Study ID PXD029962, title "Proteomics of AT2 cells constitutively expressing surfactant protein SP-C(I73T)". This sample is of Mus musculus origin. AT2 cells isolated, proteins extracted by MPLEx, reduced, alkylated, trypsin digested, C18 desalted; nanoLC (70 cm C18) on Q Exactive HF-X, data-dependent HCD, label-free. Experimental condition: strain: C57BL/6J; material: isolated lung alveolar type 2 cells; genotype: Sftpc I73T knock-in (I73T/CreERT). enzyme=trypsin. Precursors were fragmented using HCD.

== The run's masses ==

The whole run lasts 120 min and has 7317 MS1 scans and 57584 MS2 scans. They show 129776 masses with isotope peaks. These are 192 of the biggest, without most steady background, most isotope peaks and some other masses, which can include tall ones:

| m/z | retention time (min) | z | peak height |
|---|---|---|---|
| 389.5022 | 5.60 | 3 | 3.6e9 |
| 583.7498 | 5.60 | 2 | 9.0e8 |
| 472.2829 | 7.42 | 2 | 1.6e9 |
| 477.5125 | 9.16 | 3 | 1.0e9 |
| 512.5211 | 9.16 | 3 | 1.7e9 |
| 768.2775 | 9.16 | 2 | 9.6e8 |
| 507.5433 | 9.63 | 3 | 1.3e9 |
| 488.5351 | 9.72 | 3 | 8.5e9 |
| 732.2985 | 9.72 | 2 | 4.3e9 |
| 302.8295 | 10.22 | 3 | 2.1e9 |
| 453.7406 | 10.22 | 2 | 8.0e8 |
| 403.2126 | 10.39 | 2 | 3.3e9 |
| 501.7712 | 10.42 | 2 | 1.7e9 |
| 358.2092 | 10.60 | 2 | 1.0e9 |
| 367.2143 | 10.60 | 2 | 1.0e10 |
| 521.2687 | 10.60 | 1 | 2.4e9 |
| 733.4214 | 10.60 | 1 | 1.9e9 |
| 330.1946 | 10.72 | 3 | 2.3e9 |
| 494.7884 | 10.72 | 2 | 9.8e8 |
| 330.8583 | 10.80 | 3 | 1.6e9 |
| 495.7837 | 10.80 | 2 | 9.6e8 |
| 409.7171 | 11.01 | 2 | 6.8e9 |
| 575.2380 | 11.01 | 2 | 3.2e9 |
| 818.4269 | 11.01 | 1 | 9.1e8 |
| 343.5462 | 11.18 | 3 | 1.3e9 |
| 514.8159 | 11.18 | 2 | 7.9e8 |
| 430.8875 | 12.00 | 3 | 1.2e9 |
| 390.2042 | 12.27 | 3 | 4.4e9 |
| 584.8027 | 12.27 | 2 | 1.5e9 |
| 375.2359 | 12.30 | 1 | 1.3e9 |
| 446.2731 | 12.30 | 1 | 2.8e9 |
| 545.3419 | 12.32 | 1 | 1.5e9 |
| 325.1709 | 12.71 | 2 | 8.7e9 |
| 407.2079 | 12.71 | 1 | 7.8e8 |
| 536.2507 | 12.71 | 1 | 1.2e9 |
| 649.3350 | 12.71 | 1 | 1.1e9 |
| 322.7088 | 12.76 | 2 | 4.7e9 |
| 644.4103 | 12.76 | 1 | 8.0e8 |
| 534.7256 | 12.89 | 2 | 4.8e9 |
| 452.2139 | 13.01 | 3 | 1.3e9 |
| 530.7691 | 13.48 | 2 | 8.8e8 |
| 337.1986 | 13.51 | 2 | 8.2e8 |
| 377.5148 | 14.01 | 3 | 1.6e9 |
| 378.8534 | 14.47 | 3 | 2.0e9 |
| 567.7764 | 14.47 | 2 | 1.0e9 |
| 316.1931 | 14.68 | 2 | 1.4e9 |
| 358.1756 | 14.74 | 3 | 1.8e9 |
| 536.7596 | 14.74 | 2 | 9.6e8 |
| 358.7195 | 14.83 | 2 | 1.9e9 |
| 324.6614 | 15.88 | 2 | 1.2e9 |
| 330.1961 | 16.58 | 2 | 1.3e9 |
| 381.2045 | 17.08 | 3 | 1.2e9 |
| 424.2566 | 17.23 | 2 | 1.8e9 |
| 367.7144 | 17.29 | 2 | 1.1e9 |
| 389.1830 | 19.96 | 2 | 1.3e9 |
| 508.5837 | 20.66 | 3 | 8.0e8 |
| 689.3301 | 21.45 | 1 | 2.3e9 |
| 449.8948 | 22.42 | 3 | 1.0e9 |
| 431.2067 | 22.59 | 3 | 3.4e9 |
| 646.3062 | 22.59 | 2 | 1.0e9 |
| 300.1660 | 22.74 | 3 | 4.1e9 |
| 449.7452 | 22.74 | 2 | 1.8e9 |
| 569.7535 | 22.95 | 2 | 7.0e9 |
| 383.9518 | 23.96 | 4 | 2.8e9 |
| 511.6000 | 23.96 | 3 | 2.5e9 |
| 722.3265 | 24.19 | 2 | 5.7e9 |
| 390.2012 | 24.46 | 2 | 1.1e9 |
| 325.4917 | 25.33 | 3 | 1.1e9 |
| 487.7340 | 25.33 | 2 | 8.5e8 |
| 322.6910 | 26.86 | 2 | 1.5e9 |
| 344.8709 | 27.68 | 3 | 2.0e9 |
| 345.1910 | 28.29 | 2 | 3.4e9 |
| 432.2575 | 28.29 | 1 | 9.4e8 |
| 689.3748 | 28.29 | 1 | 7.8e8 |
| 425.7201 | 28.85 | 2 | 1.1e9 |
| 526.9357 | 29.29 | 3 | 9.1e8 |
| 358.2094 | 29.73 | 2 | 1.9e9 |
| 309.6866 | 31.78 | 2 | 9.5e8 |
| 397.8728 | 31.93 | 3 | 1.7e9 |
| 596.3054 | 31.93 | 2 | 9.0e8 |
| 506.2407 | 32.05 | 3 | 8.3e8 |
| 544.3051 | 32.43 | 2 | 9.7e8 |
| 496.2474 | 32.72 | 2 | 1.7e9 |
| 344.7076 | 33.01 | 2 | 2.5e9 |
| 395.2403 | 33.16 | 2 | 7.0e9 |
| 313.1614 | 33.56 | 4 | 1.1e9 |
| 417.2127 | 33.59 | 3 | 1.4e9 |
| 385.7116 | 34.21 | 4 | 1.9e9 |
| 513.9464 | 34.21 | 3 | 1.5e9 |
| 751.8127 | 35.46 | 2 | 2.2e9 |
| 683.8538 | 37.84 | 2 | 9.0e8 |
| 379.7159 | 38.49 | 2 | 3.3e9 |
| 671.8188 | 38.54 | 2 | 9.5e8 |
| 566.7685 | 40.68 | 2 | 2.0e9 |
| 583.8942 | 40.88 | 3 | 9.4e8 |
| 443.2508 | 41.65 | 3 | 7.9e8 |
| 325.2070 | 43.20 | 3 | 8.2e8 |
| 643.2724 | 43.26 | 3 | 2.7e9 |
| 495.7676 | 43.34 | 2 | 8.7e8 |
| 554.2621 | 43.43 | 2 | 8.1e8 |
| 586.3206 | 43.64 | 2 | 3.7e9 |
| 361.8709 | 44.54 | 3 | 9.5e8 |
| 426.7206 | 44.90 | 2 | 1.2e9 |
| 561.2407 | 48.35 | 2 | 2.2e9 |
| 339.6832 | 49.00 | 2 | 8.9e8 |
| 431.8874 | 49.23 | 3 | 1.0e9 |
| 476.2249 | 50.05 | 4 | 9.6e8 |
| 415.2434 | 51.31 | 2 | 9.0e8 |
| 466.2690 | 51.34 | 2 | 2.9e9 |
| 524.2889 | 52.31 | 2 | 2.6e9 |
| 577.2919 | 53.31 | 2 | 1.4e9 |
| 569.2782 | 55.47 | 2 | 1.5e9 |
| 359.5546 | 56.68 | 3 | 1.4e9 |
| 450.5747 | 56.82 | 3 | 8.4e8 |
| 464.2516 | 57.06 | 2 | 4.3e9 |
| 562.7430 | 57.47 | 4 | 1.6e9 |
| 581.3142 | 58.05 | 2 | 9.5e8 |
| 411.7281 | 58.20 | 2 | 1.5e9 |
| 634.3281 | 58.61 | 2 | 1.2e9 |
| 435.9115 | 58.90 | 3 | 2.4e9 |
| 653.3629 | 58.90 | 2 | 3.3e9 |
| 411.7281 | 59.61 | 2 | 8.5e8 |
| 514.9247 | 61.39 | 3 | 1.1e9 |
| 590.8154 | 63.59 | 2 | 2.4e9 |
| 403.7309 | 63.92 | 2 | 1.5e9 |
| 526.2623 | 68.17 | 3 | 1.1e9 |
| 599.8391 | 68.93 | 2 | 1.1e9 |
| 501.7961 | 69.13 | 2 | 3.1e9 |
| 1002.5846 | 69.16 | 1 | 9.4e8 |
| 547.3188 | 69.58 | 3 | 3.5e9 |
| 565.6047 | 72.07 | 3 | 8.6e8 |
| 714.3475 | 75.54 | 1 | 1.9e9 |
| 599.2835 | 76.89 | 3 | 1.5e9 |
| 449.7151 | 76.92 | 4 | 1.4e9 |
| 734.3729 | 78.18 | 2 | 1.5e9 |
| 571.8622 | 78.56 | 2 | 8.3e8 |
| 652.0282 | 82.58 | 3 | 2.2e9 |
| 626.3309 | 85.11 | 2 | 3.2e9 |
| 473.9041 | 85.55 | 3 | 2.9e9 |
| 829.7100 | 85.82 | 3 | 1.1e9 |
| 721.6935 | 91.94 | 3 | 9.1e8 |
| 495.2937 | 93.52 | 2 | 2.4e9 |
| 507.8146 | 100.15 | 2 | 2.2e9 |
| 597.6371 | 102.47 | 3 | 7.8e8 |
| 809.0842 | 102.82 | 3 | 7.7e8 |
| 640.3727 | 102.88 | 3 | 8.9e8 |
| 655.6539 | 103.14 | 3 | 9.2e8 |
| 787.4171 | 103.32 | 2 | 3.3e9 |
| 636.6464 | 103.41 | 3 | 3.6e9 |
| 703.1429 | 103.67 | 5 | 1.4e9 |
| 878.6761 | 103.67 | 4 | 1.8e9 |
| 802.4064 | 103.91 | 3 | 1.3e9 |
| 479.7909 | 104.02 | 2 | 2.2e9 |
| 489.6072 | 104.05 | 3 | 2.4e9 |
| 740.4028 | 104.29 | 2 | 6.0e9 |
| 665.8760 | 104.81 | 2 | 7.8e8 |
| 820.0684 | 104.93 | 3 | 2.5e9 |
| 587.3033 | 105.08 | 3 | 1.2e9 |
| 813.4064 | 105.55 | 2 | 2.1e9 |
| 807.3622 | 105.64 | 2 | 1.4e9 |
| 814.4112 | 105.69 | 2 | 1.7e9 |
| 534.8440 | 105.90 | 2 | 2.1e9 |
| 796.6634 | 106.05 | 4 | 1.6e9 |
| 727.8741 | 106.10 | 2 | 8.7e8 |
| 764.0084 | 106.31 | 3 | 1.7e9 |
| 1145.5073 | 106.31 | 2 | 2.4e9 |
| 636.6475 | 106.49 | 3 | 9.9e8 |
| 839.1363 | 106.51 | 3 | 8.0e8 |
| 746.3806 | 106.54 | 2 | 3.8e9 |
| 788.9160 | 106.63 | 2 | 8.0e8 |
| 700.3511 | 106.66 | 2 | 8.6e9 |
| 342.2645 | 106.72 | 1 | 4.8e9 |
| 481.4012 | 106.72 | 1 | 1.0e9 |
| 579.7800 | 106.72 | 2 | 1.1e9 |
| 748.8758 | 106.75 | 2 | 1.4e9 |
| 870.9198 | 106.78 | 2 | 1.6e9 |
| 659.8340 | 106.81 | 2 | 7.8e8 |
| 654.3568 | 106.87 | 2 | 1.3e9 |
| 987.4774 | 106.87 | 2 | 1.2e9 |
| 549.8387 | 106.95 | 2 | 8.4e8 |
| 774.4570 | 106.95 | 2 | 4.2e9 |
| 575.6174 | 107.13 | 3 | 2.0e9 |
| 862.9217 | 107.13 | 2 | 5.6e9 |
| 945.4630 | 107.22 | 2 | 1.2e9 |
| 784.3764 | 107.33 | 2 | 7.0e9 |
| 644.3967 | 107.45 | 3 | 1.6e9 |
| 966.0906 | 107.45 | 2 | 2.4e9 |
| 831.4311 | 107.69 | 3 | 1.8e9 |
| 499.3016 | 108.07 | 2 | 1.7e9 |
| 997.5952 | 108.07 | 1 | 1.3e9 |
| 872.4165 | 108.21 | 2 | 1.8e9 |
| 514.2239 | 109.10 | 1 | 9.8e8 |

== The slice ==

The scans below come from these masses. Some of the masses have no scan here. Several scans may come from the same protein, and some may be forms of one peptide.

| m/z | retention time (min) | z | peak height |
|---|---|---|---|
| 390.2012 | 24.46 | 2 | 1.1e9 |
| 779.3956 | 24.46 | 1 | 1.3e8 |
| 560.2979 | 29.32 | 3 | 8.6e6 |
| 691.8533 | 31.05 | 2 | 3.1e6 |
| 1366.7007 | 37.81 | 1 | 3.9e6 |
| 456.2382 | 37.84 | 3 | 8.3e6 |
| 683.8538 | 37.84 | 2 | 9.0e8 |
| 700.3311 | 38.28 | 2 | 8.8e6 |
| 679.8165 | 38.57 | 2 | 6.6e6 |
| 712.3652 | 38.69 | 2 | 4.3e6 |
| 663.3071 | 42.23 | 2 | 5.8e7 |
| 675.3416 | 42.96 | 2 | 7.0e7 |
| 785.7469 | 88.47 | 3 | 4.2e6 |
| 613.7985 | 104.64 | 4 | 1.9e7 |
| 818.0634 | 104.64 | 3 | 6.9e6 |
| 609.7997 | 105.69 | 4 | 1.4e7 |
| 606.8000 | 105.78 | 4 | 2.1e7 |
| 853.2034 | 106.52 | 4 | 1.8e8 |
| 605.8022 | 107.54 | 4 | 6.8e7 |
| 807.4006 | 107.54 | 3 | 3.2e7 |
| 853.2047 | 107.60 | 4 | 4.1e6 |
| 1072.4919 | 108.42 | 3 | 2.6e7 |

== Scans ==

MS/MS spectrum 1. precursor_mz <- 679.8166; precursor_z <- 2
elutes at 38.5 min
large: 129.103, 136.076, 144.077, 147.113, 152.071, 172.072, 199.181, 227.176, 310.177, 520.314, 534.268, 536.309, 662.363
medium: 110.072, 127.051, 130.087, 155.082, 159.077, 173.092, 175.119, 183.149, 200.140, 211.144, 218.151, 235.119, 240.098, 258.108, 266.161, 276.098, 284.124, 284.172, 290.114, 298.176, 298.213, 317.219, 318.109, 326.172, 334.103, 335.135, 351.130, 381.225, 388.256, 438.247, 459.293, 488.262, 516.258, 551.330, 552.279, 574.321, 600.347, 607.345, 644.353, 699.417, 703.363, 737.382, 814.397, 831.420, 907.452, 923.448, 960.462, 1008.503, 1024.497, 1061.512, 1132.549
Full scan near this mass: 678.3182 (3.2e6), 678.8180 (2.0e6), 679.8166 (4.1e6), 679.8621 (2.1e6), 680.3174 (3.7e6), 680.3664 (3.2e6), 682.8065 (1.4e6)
Assignment: NGYTGENSP[+15.9949]LYK 45%
From: Chitinase-like protein 4 (Chil4, Q91Z98), if the peptide is right
Assignments:
- 129.10: y1-H2O
- 130.09: y1-NH3
- 136.08: imm(Y)
- 144.08: a2
- 147.11: y1
- 172.07: b2
- 310.18: y2
- 318.11: b3-NH3
- 335.14: b3
- 536.31: y4
- 737.38: y6
- 923.45: y8
- 1024.50: y9

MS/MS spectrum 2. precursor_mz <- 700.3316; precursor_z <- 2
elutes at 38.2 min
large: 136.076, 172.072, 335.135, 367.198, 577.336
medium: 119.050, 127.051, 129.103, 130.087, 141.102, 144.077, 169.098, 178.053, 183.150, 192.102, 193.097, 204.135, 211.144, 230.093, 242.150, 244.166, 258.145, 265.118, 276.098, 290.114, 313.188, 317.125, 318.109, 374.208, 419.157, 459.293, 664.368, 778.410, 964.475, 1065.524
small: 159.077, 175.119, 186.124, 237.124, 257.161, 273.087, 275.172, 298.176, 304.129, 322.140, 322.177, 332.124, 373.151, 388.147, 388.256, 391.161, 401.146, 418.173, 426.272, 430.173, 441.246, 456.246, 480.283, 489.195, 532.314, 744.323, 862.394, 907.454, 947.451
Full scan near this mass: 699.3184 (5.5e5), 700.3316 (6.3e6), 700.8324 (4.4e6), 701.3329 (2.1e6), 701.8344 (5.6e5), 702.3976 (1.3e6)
Assignment: not identified

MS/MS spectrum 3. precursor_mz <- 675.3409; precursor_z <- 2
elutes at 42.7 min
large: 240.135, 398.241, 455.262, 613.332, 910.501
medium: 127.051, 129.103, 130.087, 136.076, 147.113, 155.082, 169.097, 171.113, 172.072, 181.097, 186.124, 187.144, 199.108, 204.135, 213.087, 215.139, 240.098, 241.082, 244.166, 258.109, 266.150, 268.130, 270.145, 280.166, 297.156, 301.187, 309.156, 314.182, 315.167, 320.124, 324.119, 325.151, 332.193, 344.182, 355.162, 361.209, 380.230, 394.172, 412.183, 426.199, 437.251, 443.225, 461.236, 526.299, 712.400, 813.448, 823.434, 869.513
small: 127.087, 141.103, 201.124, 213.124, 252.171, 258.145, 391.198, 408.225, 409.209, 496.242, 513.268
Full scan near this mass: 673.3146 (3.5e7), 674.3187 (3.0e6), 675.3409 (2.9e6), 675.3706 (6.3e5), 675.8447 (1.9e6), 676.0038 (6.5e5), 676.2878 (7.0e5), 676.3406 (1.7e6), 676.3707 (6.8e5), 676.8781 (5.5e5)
Assignment: N[-17.0265]GIGDPTVSAGPPGK 45%
From: Chitinase-like protein 4 (Chil4, Q91Z98), if the peptide is right
Assignments:
- 127.05: a2
- 127.09: int(GP-CO)
- 129.10: y1-H2O
- 130.09: y1-NH3
- 147.11: y1
- 155.08: int(GP)
- 171.11: int(GI)
- 181.10: int(PT-H2O)
- 186.12: y2-H2O
- 199.11: int(PT)
- 201.12: int(TV)
- 204.14: y2
- 213.09: int(DP)
- 240.14: a3
- 258.15: int(VSA)
- 268.13: b3
- 297.16: a4
- 301.19: y3
- 309.16: int(GPPG)
- 315.17: int(VSAG)
- 325.15: b4
- 380.23: y4-H2O
- 398.24: y4
- 455.26: y5
- 513.27: y11++
- 526.30: y6
- 613.33: y7
- 712.40: y8
- 813.45: y9
- 910.50: y10

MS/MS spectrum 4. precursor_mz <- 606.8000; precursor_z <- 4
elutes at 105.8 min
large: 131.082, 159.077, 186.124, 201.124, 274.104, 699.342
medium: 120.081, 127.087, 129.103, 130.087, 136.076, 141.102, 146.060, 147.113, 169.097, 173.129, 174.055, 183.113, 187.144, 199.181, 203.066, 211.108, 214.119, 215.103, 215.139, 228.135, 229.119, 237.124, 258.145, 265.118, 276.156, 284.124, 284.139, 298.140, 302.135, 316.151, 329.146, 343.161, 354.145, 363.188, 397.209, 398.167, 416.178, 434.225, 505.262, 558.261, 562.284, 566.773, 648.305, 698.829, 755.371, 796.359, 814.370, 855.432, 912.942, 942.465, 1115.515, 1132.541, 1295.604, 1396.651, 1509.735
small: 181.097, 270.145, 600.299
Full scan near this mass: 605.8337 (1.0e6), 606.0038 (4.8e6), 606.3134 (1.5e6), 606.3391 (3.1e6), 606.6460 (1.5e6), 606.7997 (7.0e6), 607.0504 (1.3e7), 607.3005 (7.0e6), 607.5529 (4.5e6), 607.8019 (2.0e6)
Assignment: SADLNVDSIITYW[+3.9949]KDHGAASEK 90%
From: Chitinase-like protein 4 (Chil4, Q91Z98)
Assignments:
- 129.10: y1-H2O
- 130.09: y1-NH3
- 131.08: a2
- 136.08: imm(Y)
- 147.11: y1
- 159.08: b2
- 173.13: int(SI-CO)
- 183.11: int(SI-H2O)
- 186.12: int(NV-CO)
- 187.14: int(IT-CO)
- 201.12: int(SI)
- 203.07: int(DS)
- 214.12: int(NV)
- 215.10: int(VD)
- 215.14: int(IT)
- 228.14: int(LN)
- 229.12: int(DL)
- 237.12: int(TY-CO)
- 258.15: y2-H2O
- 265.12: int(TY)
- 274.10: b3
- 276.16: y2
- 284.12: int(VDS-H2O)
- 298.14: int(DSI-H2O)
- 302.14: int(VDS)
- 316.15: int(DSI)
- 329.15: int(NVD)
- 343.16: int(DLN)
- 354.15: int(YW[+3.9949])
- 363.19: y3
- 416.18: int(NVDS)
- 434.23: y4
- 505.26: y5
- 558.26: y10-NH3++
- 562.28: y6
- 566.77: y10++
- 600.30: b6
- 648.31: y11++
- 698.83: y12++
- 699.34: y7
- 755.37: y13++
- 796.36: y8-H2O
- 814.37: y8
- 855.43: y15++
- 912.94: y16++
- 942.47: y9
- 1115.52: y10-NH3
- 1132.54: y10
- 1295.60: y11
- 1396.65: y12
- 1509.74: y13

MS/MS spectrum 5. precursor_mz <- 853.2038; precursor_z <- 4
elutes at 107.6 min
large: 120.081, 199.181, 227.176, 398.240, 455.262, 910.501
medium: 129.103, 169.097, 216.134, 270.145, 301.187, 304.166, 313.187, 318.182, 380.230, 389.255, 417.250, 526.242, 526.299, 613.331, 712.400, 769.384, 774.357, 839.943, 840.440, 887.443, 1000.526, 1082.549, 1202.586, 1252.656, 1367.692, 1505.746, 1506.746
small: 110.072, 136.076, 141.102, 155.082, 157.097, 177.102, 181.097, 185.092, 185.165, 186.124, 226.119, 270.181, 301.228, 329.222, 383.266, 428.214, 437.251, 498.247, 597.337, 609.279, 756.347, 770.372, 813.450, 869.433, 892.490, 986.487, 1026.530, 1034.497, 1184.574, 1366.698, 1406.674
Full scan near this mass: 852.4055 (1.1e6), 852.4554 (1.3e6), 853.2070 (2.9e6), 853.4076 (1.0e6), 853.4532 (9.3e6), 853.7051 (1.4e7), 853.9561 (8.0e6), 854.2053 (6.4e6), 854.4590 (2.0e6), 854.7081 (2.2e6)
Assignment: LIVGFPAYGHTFILSDPSKNGIGDPTVSAGPPGK 90%
From: Chitinase-like protein 4 (Chil4, Q91Z98)
Assignments:
- 110.07: imm(H)
- 120.08: imm(F)
- 129.10: y1-H2O
- 136.08: imm(Y)
- 141.10: int(PA-CO)
- 155.08: int(GP)
- 157.10: int(VG)
- 169.10: int(PA)
- 185.09: int(PS)
- 186.12: y2-H2O
- 199.18: a2
- 216.13: int(SK)
- 226.12: int(AGP)
- 227.18: b2
- 270.18: int(IVG)
- 301.19: y3
- 304.17: int(VGF)
- 313.19: int(PSK)
- 380.23: y4-H2O
- 383.27: b4
- 398.24: y4
- 417.25: int(IVGF)
- 428.21: int(DPSK)
- 455.26: y5
- 526.24: int(PAYGH)
- 526.30: y6
- 597.34: int(PSKNGI)
- 613.33: y7
- 712.40: y8
- 813.45: y9
- 839.94: y18++
- 840.44: y18++ 13C
- 892.49: y10-H2O
- 910.50: y10
- 1082.55: y12
- 1252.66: y14
- 1366.70: y15
- 1505.75: y30-NH3++

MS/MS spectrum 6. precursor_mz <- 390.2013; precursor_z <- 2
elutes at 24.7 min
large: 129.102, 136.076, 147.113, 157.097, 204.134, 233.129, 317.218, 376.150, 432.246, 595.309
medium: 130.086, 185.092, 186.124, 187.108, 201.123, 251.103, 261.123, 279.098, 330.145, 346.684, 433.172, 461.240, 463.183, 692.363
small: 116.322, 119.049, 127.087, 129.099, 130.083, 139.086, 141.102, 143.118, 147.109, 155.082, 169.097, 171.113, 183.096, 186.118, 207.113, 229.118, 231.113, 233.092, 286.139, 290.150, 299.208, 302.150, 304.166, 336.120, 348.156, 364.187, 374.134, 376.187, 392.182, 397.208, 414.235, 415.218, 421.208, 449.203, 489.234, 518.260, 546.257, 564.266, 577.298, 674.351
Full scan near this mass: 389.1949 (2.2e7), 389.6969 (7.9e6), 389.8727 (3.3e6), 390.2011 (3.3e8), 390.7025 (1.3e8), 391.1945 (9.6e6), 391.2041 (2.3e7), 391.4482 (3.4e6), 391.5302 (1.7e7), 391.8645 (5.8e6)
Assignment: SPYDIGK 99%
From: Chitinase-like protein 4 (Chil4, Q91Z98) (or a close relative)
Assignments:
- 129.10: y1-H2O
- 130.09: y1-NH3
- 136.08: imm(Y)
- 143.12: int(IG-CO)
- 147.11: y1
- 157.10: a2
- 171.11: int(IG)
- 185.09: b2
- 186.12: y2-H2O
- 187.11: y2-NH3
- 201.12: int(DI-CO)
- 204.13: y2
- 229.12: int(DI)
- 233.13: int(PY-CO)
- 251.10: int(YD-CO)
- 261.12: int(PY)
- 279.10: int(YD)
- 286.14: int(DIG)
- 299.21: y3-H2O
- 317.22: y3
- 330.15: b3-H2O
- 346.68: y6++
- 348.16: b3
- 376.15: int(PYD)
- 392.18: int(YDI)
- 414.24: y4-H2O
- 415.22: y4-NH3
- 432.25: y4
- 449.20: int(YDIG)
- 463.18: b4
- 489.23: int(PYDI)
- 546.26: int(PYDIG)
- 577.30: y5-H2O
- 595.31: y5
- 674.35: y6-H2O
- 692.36: y6

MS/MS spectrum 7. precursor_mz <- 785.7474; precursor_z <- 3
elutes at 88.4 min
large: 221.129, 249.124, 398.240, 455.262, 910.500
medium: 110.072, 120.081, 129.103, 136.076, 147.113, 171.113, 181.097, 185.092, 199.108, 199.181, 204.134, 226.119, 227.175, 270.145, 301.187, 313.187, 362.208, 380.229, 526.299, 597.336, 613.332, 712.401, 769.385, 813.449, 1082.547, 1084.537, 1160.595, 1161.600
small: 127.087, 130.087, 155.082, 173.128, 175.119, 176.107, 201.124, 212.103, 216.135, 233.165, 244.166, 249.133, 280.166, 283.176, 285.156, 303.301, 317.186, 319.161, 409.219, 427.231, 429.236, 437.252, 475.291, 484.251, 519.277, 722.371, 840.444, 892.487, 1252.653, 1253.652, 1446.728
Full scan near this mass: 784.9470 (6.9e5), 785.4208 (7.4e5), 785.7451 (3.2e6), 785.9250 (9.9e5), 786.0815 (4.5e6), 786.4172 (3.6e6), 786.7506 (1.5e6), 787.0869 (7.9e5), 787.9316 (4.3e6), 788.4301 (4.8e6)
Against scan 5, this peptide measures about 1054.57 Da lighter. The peaks in common include that scan's y5, y6, y7, y8, y9, y10, y12 and y14.
Assignment: TFILSDPSKNGIGDPTVSAGPPGK 99%
From: Chitinase-like protein 4 (Chil4, Q91Z98)
Assignments:
- 120.08: imm(F)
- 127.09: int(GP-CO)
- 129.10: y1-H2O
- 130.09: y1-NH3
- 147.11: y1
- 155.08: int(GP)
- 171.11: int(GI)
- 173.13: int(LS-CO)
- 181.10: int(PT-H2O)
- 185.09: int(PS)
- 199.11: int(PT)
- 199.18: int(IL-CO)
- 201.12: int(LS)
- 204.13: y2
- 216.14: int(SK)
- 221.13: a2
- 226.12: int(AGP)
- 227.18: int(IL)
- 249.12: b2
- 283.18: y3-H2O
- 285.16: int(NGI)
- 301.19: y3
- 313.19: int(PSK)
- 362.21: b3
- 380.23: y4-H2O
- 398.24: y4
- 427.23: int(PSKN)
- 429.24: int(ILSD)
- 455.26: y5
- 475.29: b4
- 484.25: int(PSKNG)
- 526.30: y6
- 597.34: int(PSKNGI)
- 613.33: y7
- 712.40: y8
- 813.45: y9
- 892.49: y10-H2O
- 910.50: y10
- 1082.55: y12
- 1160.60: b11
- 1252.65: y14
- 1253.65: y14 13C

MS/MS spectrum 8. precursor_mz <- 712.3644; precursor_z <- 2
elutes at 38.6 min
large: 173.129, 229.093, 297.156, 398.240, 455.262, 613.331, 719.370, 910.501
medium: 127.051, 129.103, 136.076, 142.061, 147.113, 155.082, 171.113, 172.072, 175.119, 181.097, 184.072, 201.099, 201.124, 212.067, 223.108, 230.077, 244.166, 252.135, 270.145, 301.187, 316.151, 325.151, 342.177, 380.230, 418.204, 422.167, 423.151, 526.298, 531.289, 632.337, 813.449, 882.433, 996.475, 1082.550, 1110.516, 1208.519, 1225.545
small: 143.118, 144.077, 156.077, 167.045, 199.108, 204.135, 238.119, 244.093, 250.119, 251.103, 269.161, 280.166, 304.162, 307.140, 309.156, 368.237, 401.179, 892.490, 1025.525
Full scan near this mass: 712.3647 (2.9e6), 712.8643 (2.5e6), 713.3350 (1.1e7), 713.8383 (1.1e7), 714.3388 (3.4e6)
Compared with scan 7, this peptide measures about 931.51 Da lighter. Shared peaks include scan 7's y3, y4, y5, y6, y7, y9, y10 and y12. Shifted by that mass: that scan's b11 to 229.09 (b2 here).
Assignment: [+57.0215]-NGIGDPTVSAGPPGK 75%
From: Chitinase-like protein 4 (Chil4, Q91Z98), if the peptide is right
Assignments:
- 129.10: y1-H2O
- 143.12: int(GI-CO)
- 144.08: a1
- 147.11: y1
- 155.08: int(GP)
- 171.11: int(GI)
- 172.07: b1
- 173.13: int(TV-CO)
- 181.10: int(PT-H2O)
- 199.11: int(PT)
- 201.10: a2
- 201.12: int(TV)
- 204.14: y2
- 212.07: b2-NH3
- 229.09: b2
- 252.14: int(GPP)
- 301.19: y3
- 309.16: int(GPPG)
- 325.15: b3-NH3
- 342.18: b3
- 380.23: y4-H2O
- 398.24: y4
- 455.26: y5
- 526.30: y6
- 613.33: y7
- 813.45: y9
- 892.49: y10-H2O
- 910.50: y10
- 1025.53: y11
- 1082.55: y12

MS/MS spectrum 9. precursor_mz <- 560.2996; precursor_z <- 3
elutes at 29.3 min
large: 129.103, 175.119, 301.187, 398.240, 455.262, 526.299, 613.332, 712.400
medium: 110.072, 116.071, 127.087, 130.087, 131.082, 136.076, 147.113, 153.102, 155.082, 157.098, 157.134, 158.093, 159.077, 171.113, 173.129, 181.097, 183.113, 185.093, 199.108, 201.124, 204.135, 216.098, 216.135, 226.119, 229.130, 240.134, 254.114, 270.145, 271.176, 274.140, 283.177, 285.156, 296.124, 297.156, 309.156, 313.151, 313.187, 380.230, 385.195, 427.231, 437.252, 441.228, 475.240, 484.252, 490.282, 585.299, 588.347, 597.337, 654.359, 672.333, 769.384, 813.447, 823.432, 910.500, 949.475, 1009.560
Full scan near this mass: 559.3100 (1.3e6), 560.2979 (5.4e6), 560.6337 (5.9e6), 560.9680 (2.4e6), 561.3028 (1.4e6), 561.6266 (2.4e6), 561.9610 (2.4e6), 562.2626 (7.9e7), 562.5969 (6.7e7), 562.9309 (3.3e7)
Relative to scan 7, the neutral mass is about 676.34 Da lighter. Shared peaks include scan 7's y3, y4, y5, y6, y7, y8, y9 and y10. Moved by the same mass: that scan's b11 to 484.25 (b5 here).
Assignment: PSKNGIGDPTVSAGPPGK 99%
From: Chitinase-like protein 4 (Chil4, Q91Z98)
Assignments:
- 127.09: int(GP-CO)
- 129.10: y1-H2O
- 130.09: y1-NH3
- 131.08: int(SA-CO)
- 147.11: y1
- 155.08: int(GP)
- 157.10: b3++
- 159.08: int(SA)
- 171.11: int(GI)
- 173.13: int(TV-CO)
- 181.10: int(PT-H2O)
- 183.11: int(TV-H2O)
- 185.09: b2
- 199.11: int(PT)
- 201.12: int(TV)
- 204.14: y2
- 216.10: int(SAG)
- 216.14: int(SK)
- 226.12: int(AGP)
- 283.18: y3-H2O
- 285.16: int(NGI)
- 301.19: y3
- 309.16: int(GPPG)
- 313.15: int(SAGP)
- 313.19: b3
- 380.23: y4-H2O
- 385.20: b8++
- 398.24: y4
- 427.23: b4
- 455.26: y5
- 475.24: b10-H2O++
- 484.25: b5
- 526.30: y6
- 597.34: b6
- 613.33: y7
- 654.36: b7
- 712.40: y8
- 769.38: b8
- 813.45: y9
- 910.50: y10
- 949.48: b10-H2O

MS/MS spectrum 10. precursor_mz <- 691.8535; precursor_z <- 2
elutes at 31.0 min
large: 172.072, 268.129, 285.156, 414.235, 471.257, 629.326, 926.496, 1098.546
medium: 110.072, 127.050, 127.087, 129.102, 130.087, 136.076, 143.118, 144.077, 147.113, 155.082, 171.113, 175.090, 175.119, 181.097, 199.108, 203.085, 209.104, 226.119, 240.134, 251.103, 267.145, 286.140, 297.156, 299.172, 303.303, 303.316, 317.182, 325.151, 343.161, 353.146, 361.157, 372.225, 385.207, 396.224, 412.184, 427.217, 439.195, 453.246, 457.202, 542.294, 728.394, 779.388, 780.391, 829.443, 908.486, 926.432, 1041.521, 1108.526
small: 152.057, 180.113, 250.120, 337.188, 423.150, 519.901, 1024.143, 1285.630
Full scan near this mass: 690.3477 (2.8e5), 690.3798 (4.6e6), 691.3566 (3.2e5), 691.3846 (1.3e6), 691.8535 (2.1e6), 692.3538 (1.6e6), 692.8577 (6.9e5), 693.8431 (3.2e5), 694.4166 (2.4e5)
Assignment: NGIGDPTVSAGPP[+15.9949]GK 75%
From: Chitinase-like protein 4 (Chil4, Q91Z98), if the peptide is right
Assignments:
- 127.09: int(GP-CO)
- 129.10: y1-H2O
- 130.09: y1-NH3
- 143.12: int(GI-CO)
- 144.08: a2
- 147.11: y1
- 155.08: int(GP)
- 171.11: int(GI)
- 172.07: b2
- 181.10: int(PT-H2O)
- 199.11: int(PT)
- 226.12: int(AGP)
- 267.15: b3-H2O
- 268.13: b3-NH3
- 285.16: b3
- 286.14: int(IGD)
- 299.17: y3-H2O
- 317.18: y3
- 325.15: b4-NH3
- 343.16: int(GIGD)
- 385.21: int(PTVS)
- 396.22: y4-H2O
- 414.24: y4
- 439.20: b5-H2O
- 457.20: b5
- 471.26: y5
- 542.29: y6
- 629.33: y7
- 728.39: y8
- 829.44: y9
- 908.49: y10-H2O
- 926.50: y10
- 1041.52: y11
- 1098.55: y12

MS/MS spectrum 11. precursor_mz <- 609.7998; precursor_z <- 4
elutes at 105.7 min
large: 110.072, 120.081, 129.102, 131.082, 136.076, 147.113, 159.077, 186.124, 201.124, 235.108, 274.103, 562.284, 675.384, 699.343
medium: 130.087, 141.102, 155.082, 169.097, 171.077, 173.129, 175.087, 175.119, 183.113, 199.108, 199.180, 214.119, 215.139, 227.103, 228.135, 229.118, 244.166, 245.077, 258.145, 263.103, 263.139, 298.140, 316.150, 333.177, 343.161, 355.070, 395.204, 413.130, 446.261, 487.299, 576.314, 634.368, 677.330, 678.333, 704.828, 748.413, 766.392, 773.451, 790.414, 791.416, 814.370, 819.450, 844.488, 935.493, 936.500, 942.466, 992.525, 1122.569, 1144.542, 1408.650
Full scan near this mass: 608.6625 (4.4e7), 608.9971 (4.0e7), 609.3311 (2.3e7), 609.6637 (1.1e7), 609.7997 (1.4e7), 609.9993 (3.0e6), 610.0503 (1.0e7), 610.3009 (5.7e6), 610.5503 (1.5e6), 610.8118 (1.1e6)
Assignment: SADLNVDSIITYW[+15.9949]KDHGAASEK 40%
From: Chitinase-like protein 4 (Chil4, Q91Z98), if the peptide is right
Assignments:
- 110.07: imm(H)
- 129.10: y1-H2O
- 130.09: y1-NH3
- 131.08: a2
- 136.08: imm(Y)
- 147.11: y1
- 159.08: b2
- 258.15: y2-H2O
- 274.10: b3
- 298.14: int(DSI-H2O)
- 316.15: int(DSI)
- 343.16: int(DLN)
- 562.28: y6
- 699.34: y7
- 704.83: y12++
- 814.37: y8
- 942.47: y9
- 1144.54: y10
- 1408.65: y12

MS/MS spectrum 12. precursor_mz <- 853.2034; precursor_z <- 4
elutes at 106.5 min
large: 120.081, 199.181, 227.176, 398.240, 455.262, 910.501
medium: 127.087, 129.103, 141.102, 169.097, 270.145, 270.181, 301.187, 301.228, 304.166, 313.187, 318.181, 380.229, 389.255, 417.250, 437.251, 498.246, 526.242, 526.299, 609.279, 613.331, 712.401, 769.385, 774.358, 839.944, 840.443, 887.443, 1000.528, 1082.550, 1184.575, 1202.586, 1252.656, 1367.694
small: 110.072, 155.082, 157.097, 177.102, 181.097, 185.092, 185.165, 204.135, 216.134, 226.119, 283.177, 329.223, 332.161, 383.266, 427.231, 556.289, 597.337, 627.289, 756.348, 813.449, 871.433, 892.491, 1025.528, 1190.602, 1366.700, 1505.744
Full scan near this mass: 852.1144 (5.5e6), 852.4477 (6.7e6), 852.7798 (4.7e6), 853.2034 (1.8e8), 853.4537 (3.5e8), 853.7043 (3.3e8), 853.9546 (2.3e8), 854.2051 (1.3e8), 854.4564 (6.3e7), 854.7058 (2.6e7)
The same precursor as scan 5. Shared peaks include that scan's y7, y8, y9, y10, y12, y14, y15 and y18++.
Assignment: LIVGFPAYGHTFILSDPSKNGIGDPTVSAGPPGK 90%
From: Chitinase-like protein 4 (Chil4, Q91Z98)
Assignments:
- 110.07: imm(H)
- 120.08: imm(F)
- 127.09: int(GP-CO)
- 129.10: y1-H2O
- 141.10: int(PA-CO)
- 155.08: int(GP)
- 157.10: int(VG)
- 169.10: int(PA)
- 185.09: int(PS)
- 199.18: a2
- 204.14: y2
- 216.13: int(SK)
- 226.12: int(AGP)
- 227.18: b2
- 270.18: int(IVG)
- 283.18: y3-H2O
- 301.19: y3
- 304.17: int(VGF)
- 313.19: int(PSK)
- 332.16: int(PAY)
- 380.23: y4-H2O
- 383.27: b4
- 398.24: y4
- 417.25: int(IVGF)
- 427.23: int(PSKN)
- 455.26: y5
- 526.24: int(PAYGH)
- 526.30: y6
- 597.34: int(PSKNGI)
- 613.33: y7
- 627.29: int(PAYGHT)
- 712.40: y8
- 813.45: y9
- 839.94: y18++
- 840.44: y18++ 13C
- 892.49: y10-H2O
- 910.50: y10
- 1025.53: y11
- 1082.55: y12
- 1252.66: y14
- 1366.70: y15
- 1367.69: y15 13C
- 1505.74: y30-NH3++

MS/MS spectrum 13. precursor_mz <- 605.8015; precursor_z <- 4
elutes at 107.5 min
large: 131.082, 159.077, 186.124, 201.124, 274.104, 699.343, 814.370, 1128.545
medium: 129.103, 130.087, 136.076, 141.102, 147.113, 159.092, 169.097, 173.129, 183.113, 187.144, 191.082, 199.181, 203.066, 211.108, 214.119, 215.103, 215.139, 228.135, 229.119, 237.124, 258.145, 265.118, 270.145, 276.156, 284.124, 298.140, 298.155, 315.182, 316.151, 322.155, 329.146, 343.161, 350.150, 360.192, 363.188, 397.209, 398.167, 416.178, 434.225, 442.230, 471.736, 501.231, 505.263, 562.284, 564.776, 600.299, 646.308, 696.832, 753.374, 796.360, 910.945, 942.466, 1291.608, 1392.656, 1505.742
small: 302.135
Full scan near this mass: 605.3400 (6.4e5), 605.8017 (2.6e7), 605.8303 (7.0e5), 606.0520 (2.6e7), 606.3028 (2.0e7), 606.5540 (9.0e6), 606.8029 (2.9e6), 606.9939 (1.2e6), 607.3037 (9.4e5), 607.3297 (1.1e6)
Relative to scan 4, the neutral mass is about 3.99 Da lighter. Shared peaks include that scan's y2, y3, y4, y5, y6, y7, y8 and y9. Shifted by that mass, divided by the ion's charge: scan 4's y10 to 1128.55, y10++ to 564.78, y11 to 1291.61, y11++ to 646.31, y12 to 1392.66.
Assignment: SADLNVDSIITYWKDHGAASEK 99%
From: Chitinase-like protein 4 (Chil4, Q91Z98)
Assignments:
- 129.10: y1-H2O
- 130.09: y1-NH3
- 131.08: a2
- 136.08: imm(Y)
- 147.11: y1
- 159.08: b2
- 159.09: imm(W)
- 173.13: int(SI-CO)
- 183.11: int(SI-H2O)
- 186.12: int(NV-CO)
- 187.14: int(IT-CO)
- 201.12: int(SI)
- 203.07: int(DS)
- 214.12: int(NV)
- 215.10: int(VD)
- 215.14: int(IT)
- 228.14: int(LN)
- 229.12: int(DL)
- 237.12: int(TY-CO)
- 258.15: y2-H2O
- 265.12: int(TY)
- 274.10: b3
- 276.16: y2
- 284.12: int(VDS-H2O)
- 298.14: int(DSI-H2O)
- 302.14: int(VDS)
- 315.18: int(WK)
- 316.15: int(DSI)
- 322.16: int(YW-CO)
- 329.15: int(NVD)
- 343.16: int(DLN)
- 350.15: int(YW)
- 363.19: y3
- 416.18: int(NVDS)
- 434.23: y4
- 442.23: int(DLNV)
- 471.74: y9++
- 501.23: b5
- 505.26: y5
- 562.28: y6
- 564.78: y10++
- 600.30: b6
- 646.31: y11++
- 696.83: y12++
- 699.34: y7
- 753.37: y13++
- 796.36: y8-H2O
- 814.37: y8
- 910.95: y16++
- 942.47: y9
- 1128.55: y10
- 1291.61: y11
- 1392.66: y12
- 1505.74: y13

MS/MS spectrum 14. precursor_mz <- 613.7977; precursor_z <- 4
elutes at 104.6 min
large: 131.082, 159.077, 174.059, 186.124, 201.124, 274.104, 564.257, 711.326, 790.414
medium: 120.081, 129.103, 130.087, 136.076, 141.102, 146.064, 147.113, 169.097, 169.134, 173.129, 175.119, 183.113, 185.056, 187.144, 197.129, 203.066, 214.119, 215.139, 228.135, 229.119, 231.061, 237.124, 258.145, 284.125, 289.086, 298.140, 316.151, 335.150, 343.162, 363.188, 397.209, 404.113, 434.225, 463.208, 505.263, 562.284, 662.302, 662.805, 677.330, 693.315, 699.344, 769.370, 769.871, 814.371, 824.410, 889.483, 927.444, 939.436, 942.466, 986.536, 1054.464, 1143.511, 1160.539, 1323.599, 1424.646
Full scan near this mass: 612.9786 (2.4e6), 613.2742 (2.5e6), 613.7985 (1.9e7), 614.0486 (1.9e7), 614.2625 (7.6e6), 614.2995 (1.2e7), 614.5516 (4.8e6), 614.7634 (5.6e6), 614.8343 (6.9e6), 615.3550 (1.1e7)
Relative to scan 13, this peptide measures about 31.98 Da heavier. The peaks in common include scan 13's y1, y3, y4, y5, y6, y7, y8 and y9. Moved by the same mass, divided by the ion's charge: that scan's y10 to 1160.54, y11 to 1323.60, y11++ to 662.30, y12 to 1424.65, y13++ to 769.37.
Assignment: SADLNVDSIITYW[+31.9898]KDHGAASEK 90%
From: Chitinase-like protein 4 (Chil4, Q91Z98)
Assignments:
- 129.10: y1-H2O
- 130.09: y1-NH3
- 131.08: a2
- 136.08: imm(Y)
- 147.11: y1
- 159.08: b2
- 258.15: y2-H2O
- 274.10: b3
- 298.14: int(DSI-H2O)
- 316.15: int(DSI)
- 343.16: int(DLN)
- 363.19: y3
- 434.23: y4
- 505.26: y5
- 562.28: y6
- 662.30: y11++
- 662.81: y11++ 13C
- 699.34: y7
- 769.37: y13++
- 769.87: y13++ 13C
- 814.37: y8
- 942.47: y9
- 1143.51: y10-NH3
- 1160.54: y10
- 1323.60: y11
- 1424.65: y12

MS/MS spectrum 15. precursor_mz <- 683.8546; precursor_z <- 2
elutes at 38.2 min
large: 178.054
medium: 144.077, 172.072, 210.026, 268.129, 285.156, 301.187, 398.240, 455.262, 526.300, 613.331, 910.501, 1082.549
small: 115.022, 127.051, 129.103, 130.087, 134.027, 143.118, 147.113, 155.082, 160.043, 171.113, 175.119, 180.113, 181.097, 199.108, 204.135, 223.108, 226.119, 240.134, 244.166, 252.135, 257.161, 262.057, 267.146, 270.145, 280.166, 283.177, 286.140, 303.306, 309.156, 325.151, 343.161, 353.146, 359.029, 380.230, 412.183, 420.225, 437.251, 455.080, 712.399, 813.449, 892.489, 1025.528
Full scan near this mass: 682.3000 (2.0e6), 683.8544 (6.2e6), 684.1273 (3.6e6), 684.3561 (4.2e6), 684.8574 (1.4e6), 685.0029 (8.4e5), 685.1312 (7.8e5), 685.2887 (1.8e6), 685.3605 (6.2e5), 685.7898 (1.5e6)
Against scan 9, the neutral mass is about 312.18 Da lighter. Shared peaks include scan 9's y3, y4, y5, y6, y7, y8, y9 and y10. Moved by the same mass: scan 9's b5 to 172.07 (b2 here), b6 to 285.16 (b3 here).
Assignment: NGIGDPTVSAGPPGK 99%
From: Chitinase-like protein 4 (Chil4, Q91Z98)
Assignments:
- 129.10: y1-H2O
- 130.09: y1-NH3
- 143.12: int(GI-CO)
- 144.08: a2
- 147.11: y1
- 155.08: int(GP)
- 171.11: int(GI)
- 172.07: b2
- 181.10: int(PT-H2O)
- 199.11: int(PT)
- 204.14: y2
- 226.12: int(AGP)
- 252.14: int(GPP)
- 257.16: a3
- 267.15: b3-H2O
- 268.13: b3-NH3
- 283.18: y3-H2O
- 285.16: b3
- 286.14: int(IGD)
- 301.19: y3
- 309.16: int(GPPG)
- 325.15: b4-NH3
- 343.16: int(GIGD)
- 380.23: y4-H2O
- 398.24: y4
- 455.26: y5
- 526.30: y6
- 613.33: y7
- 712.40: y8
- 813.45: y9
- 892.49: y10-H2O
- 910.50: y10
- 1025.53: y11
- 1082.55: y12

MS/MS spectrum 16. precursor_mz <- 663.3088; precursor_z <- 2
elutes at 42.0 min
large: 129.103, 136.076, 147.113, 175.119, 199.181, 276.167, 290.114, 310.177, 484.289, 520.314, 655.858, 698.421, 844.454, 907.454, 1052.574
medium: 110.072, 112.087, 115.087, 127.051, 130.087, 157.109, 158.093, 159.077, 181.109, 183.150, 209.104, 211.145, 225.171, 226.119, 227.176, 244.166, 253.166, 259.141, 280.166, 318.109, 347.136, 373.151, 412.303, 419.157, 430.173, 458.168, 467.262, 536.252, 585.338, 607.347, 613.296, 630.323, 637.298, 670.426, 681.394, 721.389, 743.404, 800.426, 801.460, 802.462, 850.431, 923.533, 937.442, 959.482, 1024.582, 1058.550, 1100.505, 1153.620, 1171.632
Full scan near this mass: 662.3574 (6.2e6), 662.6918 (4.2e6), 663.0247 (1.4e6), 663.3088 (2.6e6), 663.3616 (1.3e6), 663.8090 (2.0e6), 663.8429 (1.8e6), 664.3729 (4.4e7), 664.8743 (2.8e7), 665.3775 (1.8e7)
Assignment: N[-17.0265]GYTGENSPLYK 70%
From: Chitinase-like protein 4 (Chil4, Q91Z98), if the peptide is right
Assignments:
- 127.05: a2
- 129.10: y1-H2O
- 130.09: y1-NH3
- 136.08: imm(Y)
- 147.11: y1
- 290.11: a3
- 310.18: y2
- 318.11: b3
- 419.16: b4
- 458.17: b5-H2O
- 520.31: y4
- 607.35: y5
- 721.39: y6
- 850.43: y7
- 907.45: y8

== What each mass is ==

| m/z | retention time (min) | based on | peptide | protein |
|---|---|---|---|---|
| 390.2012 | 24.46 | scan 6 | SPYDIGK | Chil4 (or a close relative) |
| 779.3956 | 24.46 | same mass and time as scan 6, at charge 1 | SPYDIGK | Chil4 (or a close relative) |
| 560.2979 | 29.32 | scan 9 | PSKNGIGDPTVSAGPPGK | Chil4 |
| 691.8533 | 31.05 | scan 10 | NGIGDPTVSAGPP[+15.9949]GK (uncertain) | Chil4, if the peptide is right |
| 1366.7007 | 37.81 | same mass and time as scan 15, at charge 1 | NGIGDPTVSAGPPGK | Chil4 |
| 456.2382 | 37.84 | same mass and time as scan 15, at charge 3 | NGIGDPTVSAGPPGK | Chil4 |
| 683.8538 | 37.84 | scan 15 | NGIGDPTVSAGPPGK | Chil4 |
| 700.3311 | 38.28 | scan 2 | not assigned | - |
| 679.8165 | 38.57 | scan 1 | NGYTGENSP[+15.9949]LYK (only a guess) | Chil4, if the peptide is right |
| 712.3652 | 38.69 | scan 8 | [+57.0215]-NGIGDPTVSAGPPGK (uncertain) | Chil4, if the peptide is right |
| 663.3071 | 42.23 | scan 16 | N[-17.0265]GYTGENSPLYK (uncertain) | Chil4, if the peptide is right |
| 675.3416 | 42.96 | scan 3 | N[-17.0265]GIGDPTVSAGPPGK (only a guess) | Chil4, if the peptide is right |
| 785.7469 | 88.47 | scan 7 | TFILSDPSKNGIGDPTVSAGPPGK | Chil4 |
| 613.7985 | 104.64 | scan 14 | SADLNVDSIITYW[+31.9898]KDHGAASEK | Chil4 |
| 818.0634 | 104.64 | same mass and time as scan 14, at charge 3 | SADLNVDSIITYW[+31.9898]KDHGAASEK | Chil4 |
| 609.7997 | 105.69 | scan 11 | SADLNVDSIITYW[+15.9949]KDHGAASEK (only a guess) | Chil4, if the peptide is right |
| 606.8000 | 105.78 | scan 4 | SADLNVDSIITYW[+3.9949]KDHGAASEK | Chil4 |
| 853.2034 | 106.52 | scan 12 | LIVGFPAYGHTFILSDPSKNGIGDPTVSAGPPGK | Chil4 |
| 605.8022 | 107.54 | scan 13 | SADLNVDSIITYWKDHGAASEK | Chil4 |
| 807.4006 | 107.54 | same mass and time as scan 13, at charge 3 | SADLNVDSIITYWKDHGAASEK | Chil4 |
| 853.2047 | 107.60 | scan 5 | LIVGFPAYGHTFILSDPSKNGIGDPTVSAGPPGK | Chil4 |
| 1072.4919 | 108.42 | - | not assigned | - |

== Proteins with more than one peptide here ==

- Scans 4, 5, 6, 7, 9, 12, 13, 14 and 15: 6 peptides of Chitinase-like protein 4 (Chil4, Q91Z98). These scans cover residues 231-293 of its 402 residues. 1 of the peptides could also come from a close relative. Scans 1, 3, 8, 10, 11 and 16 may belong here too.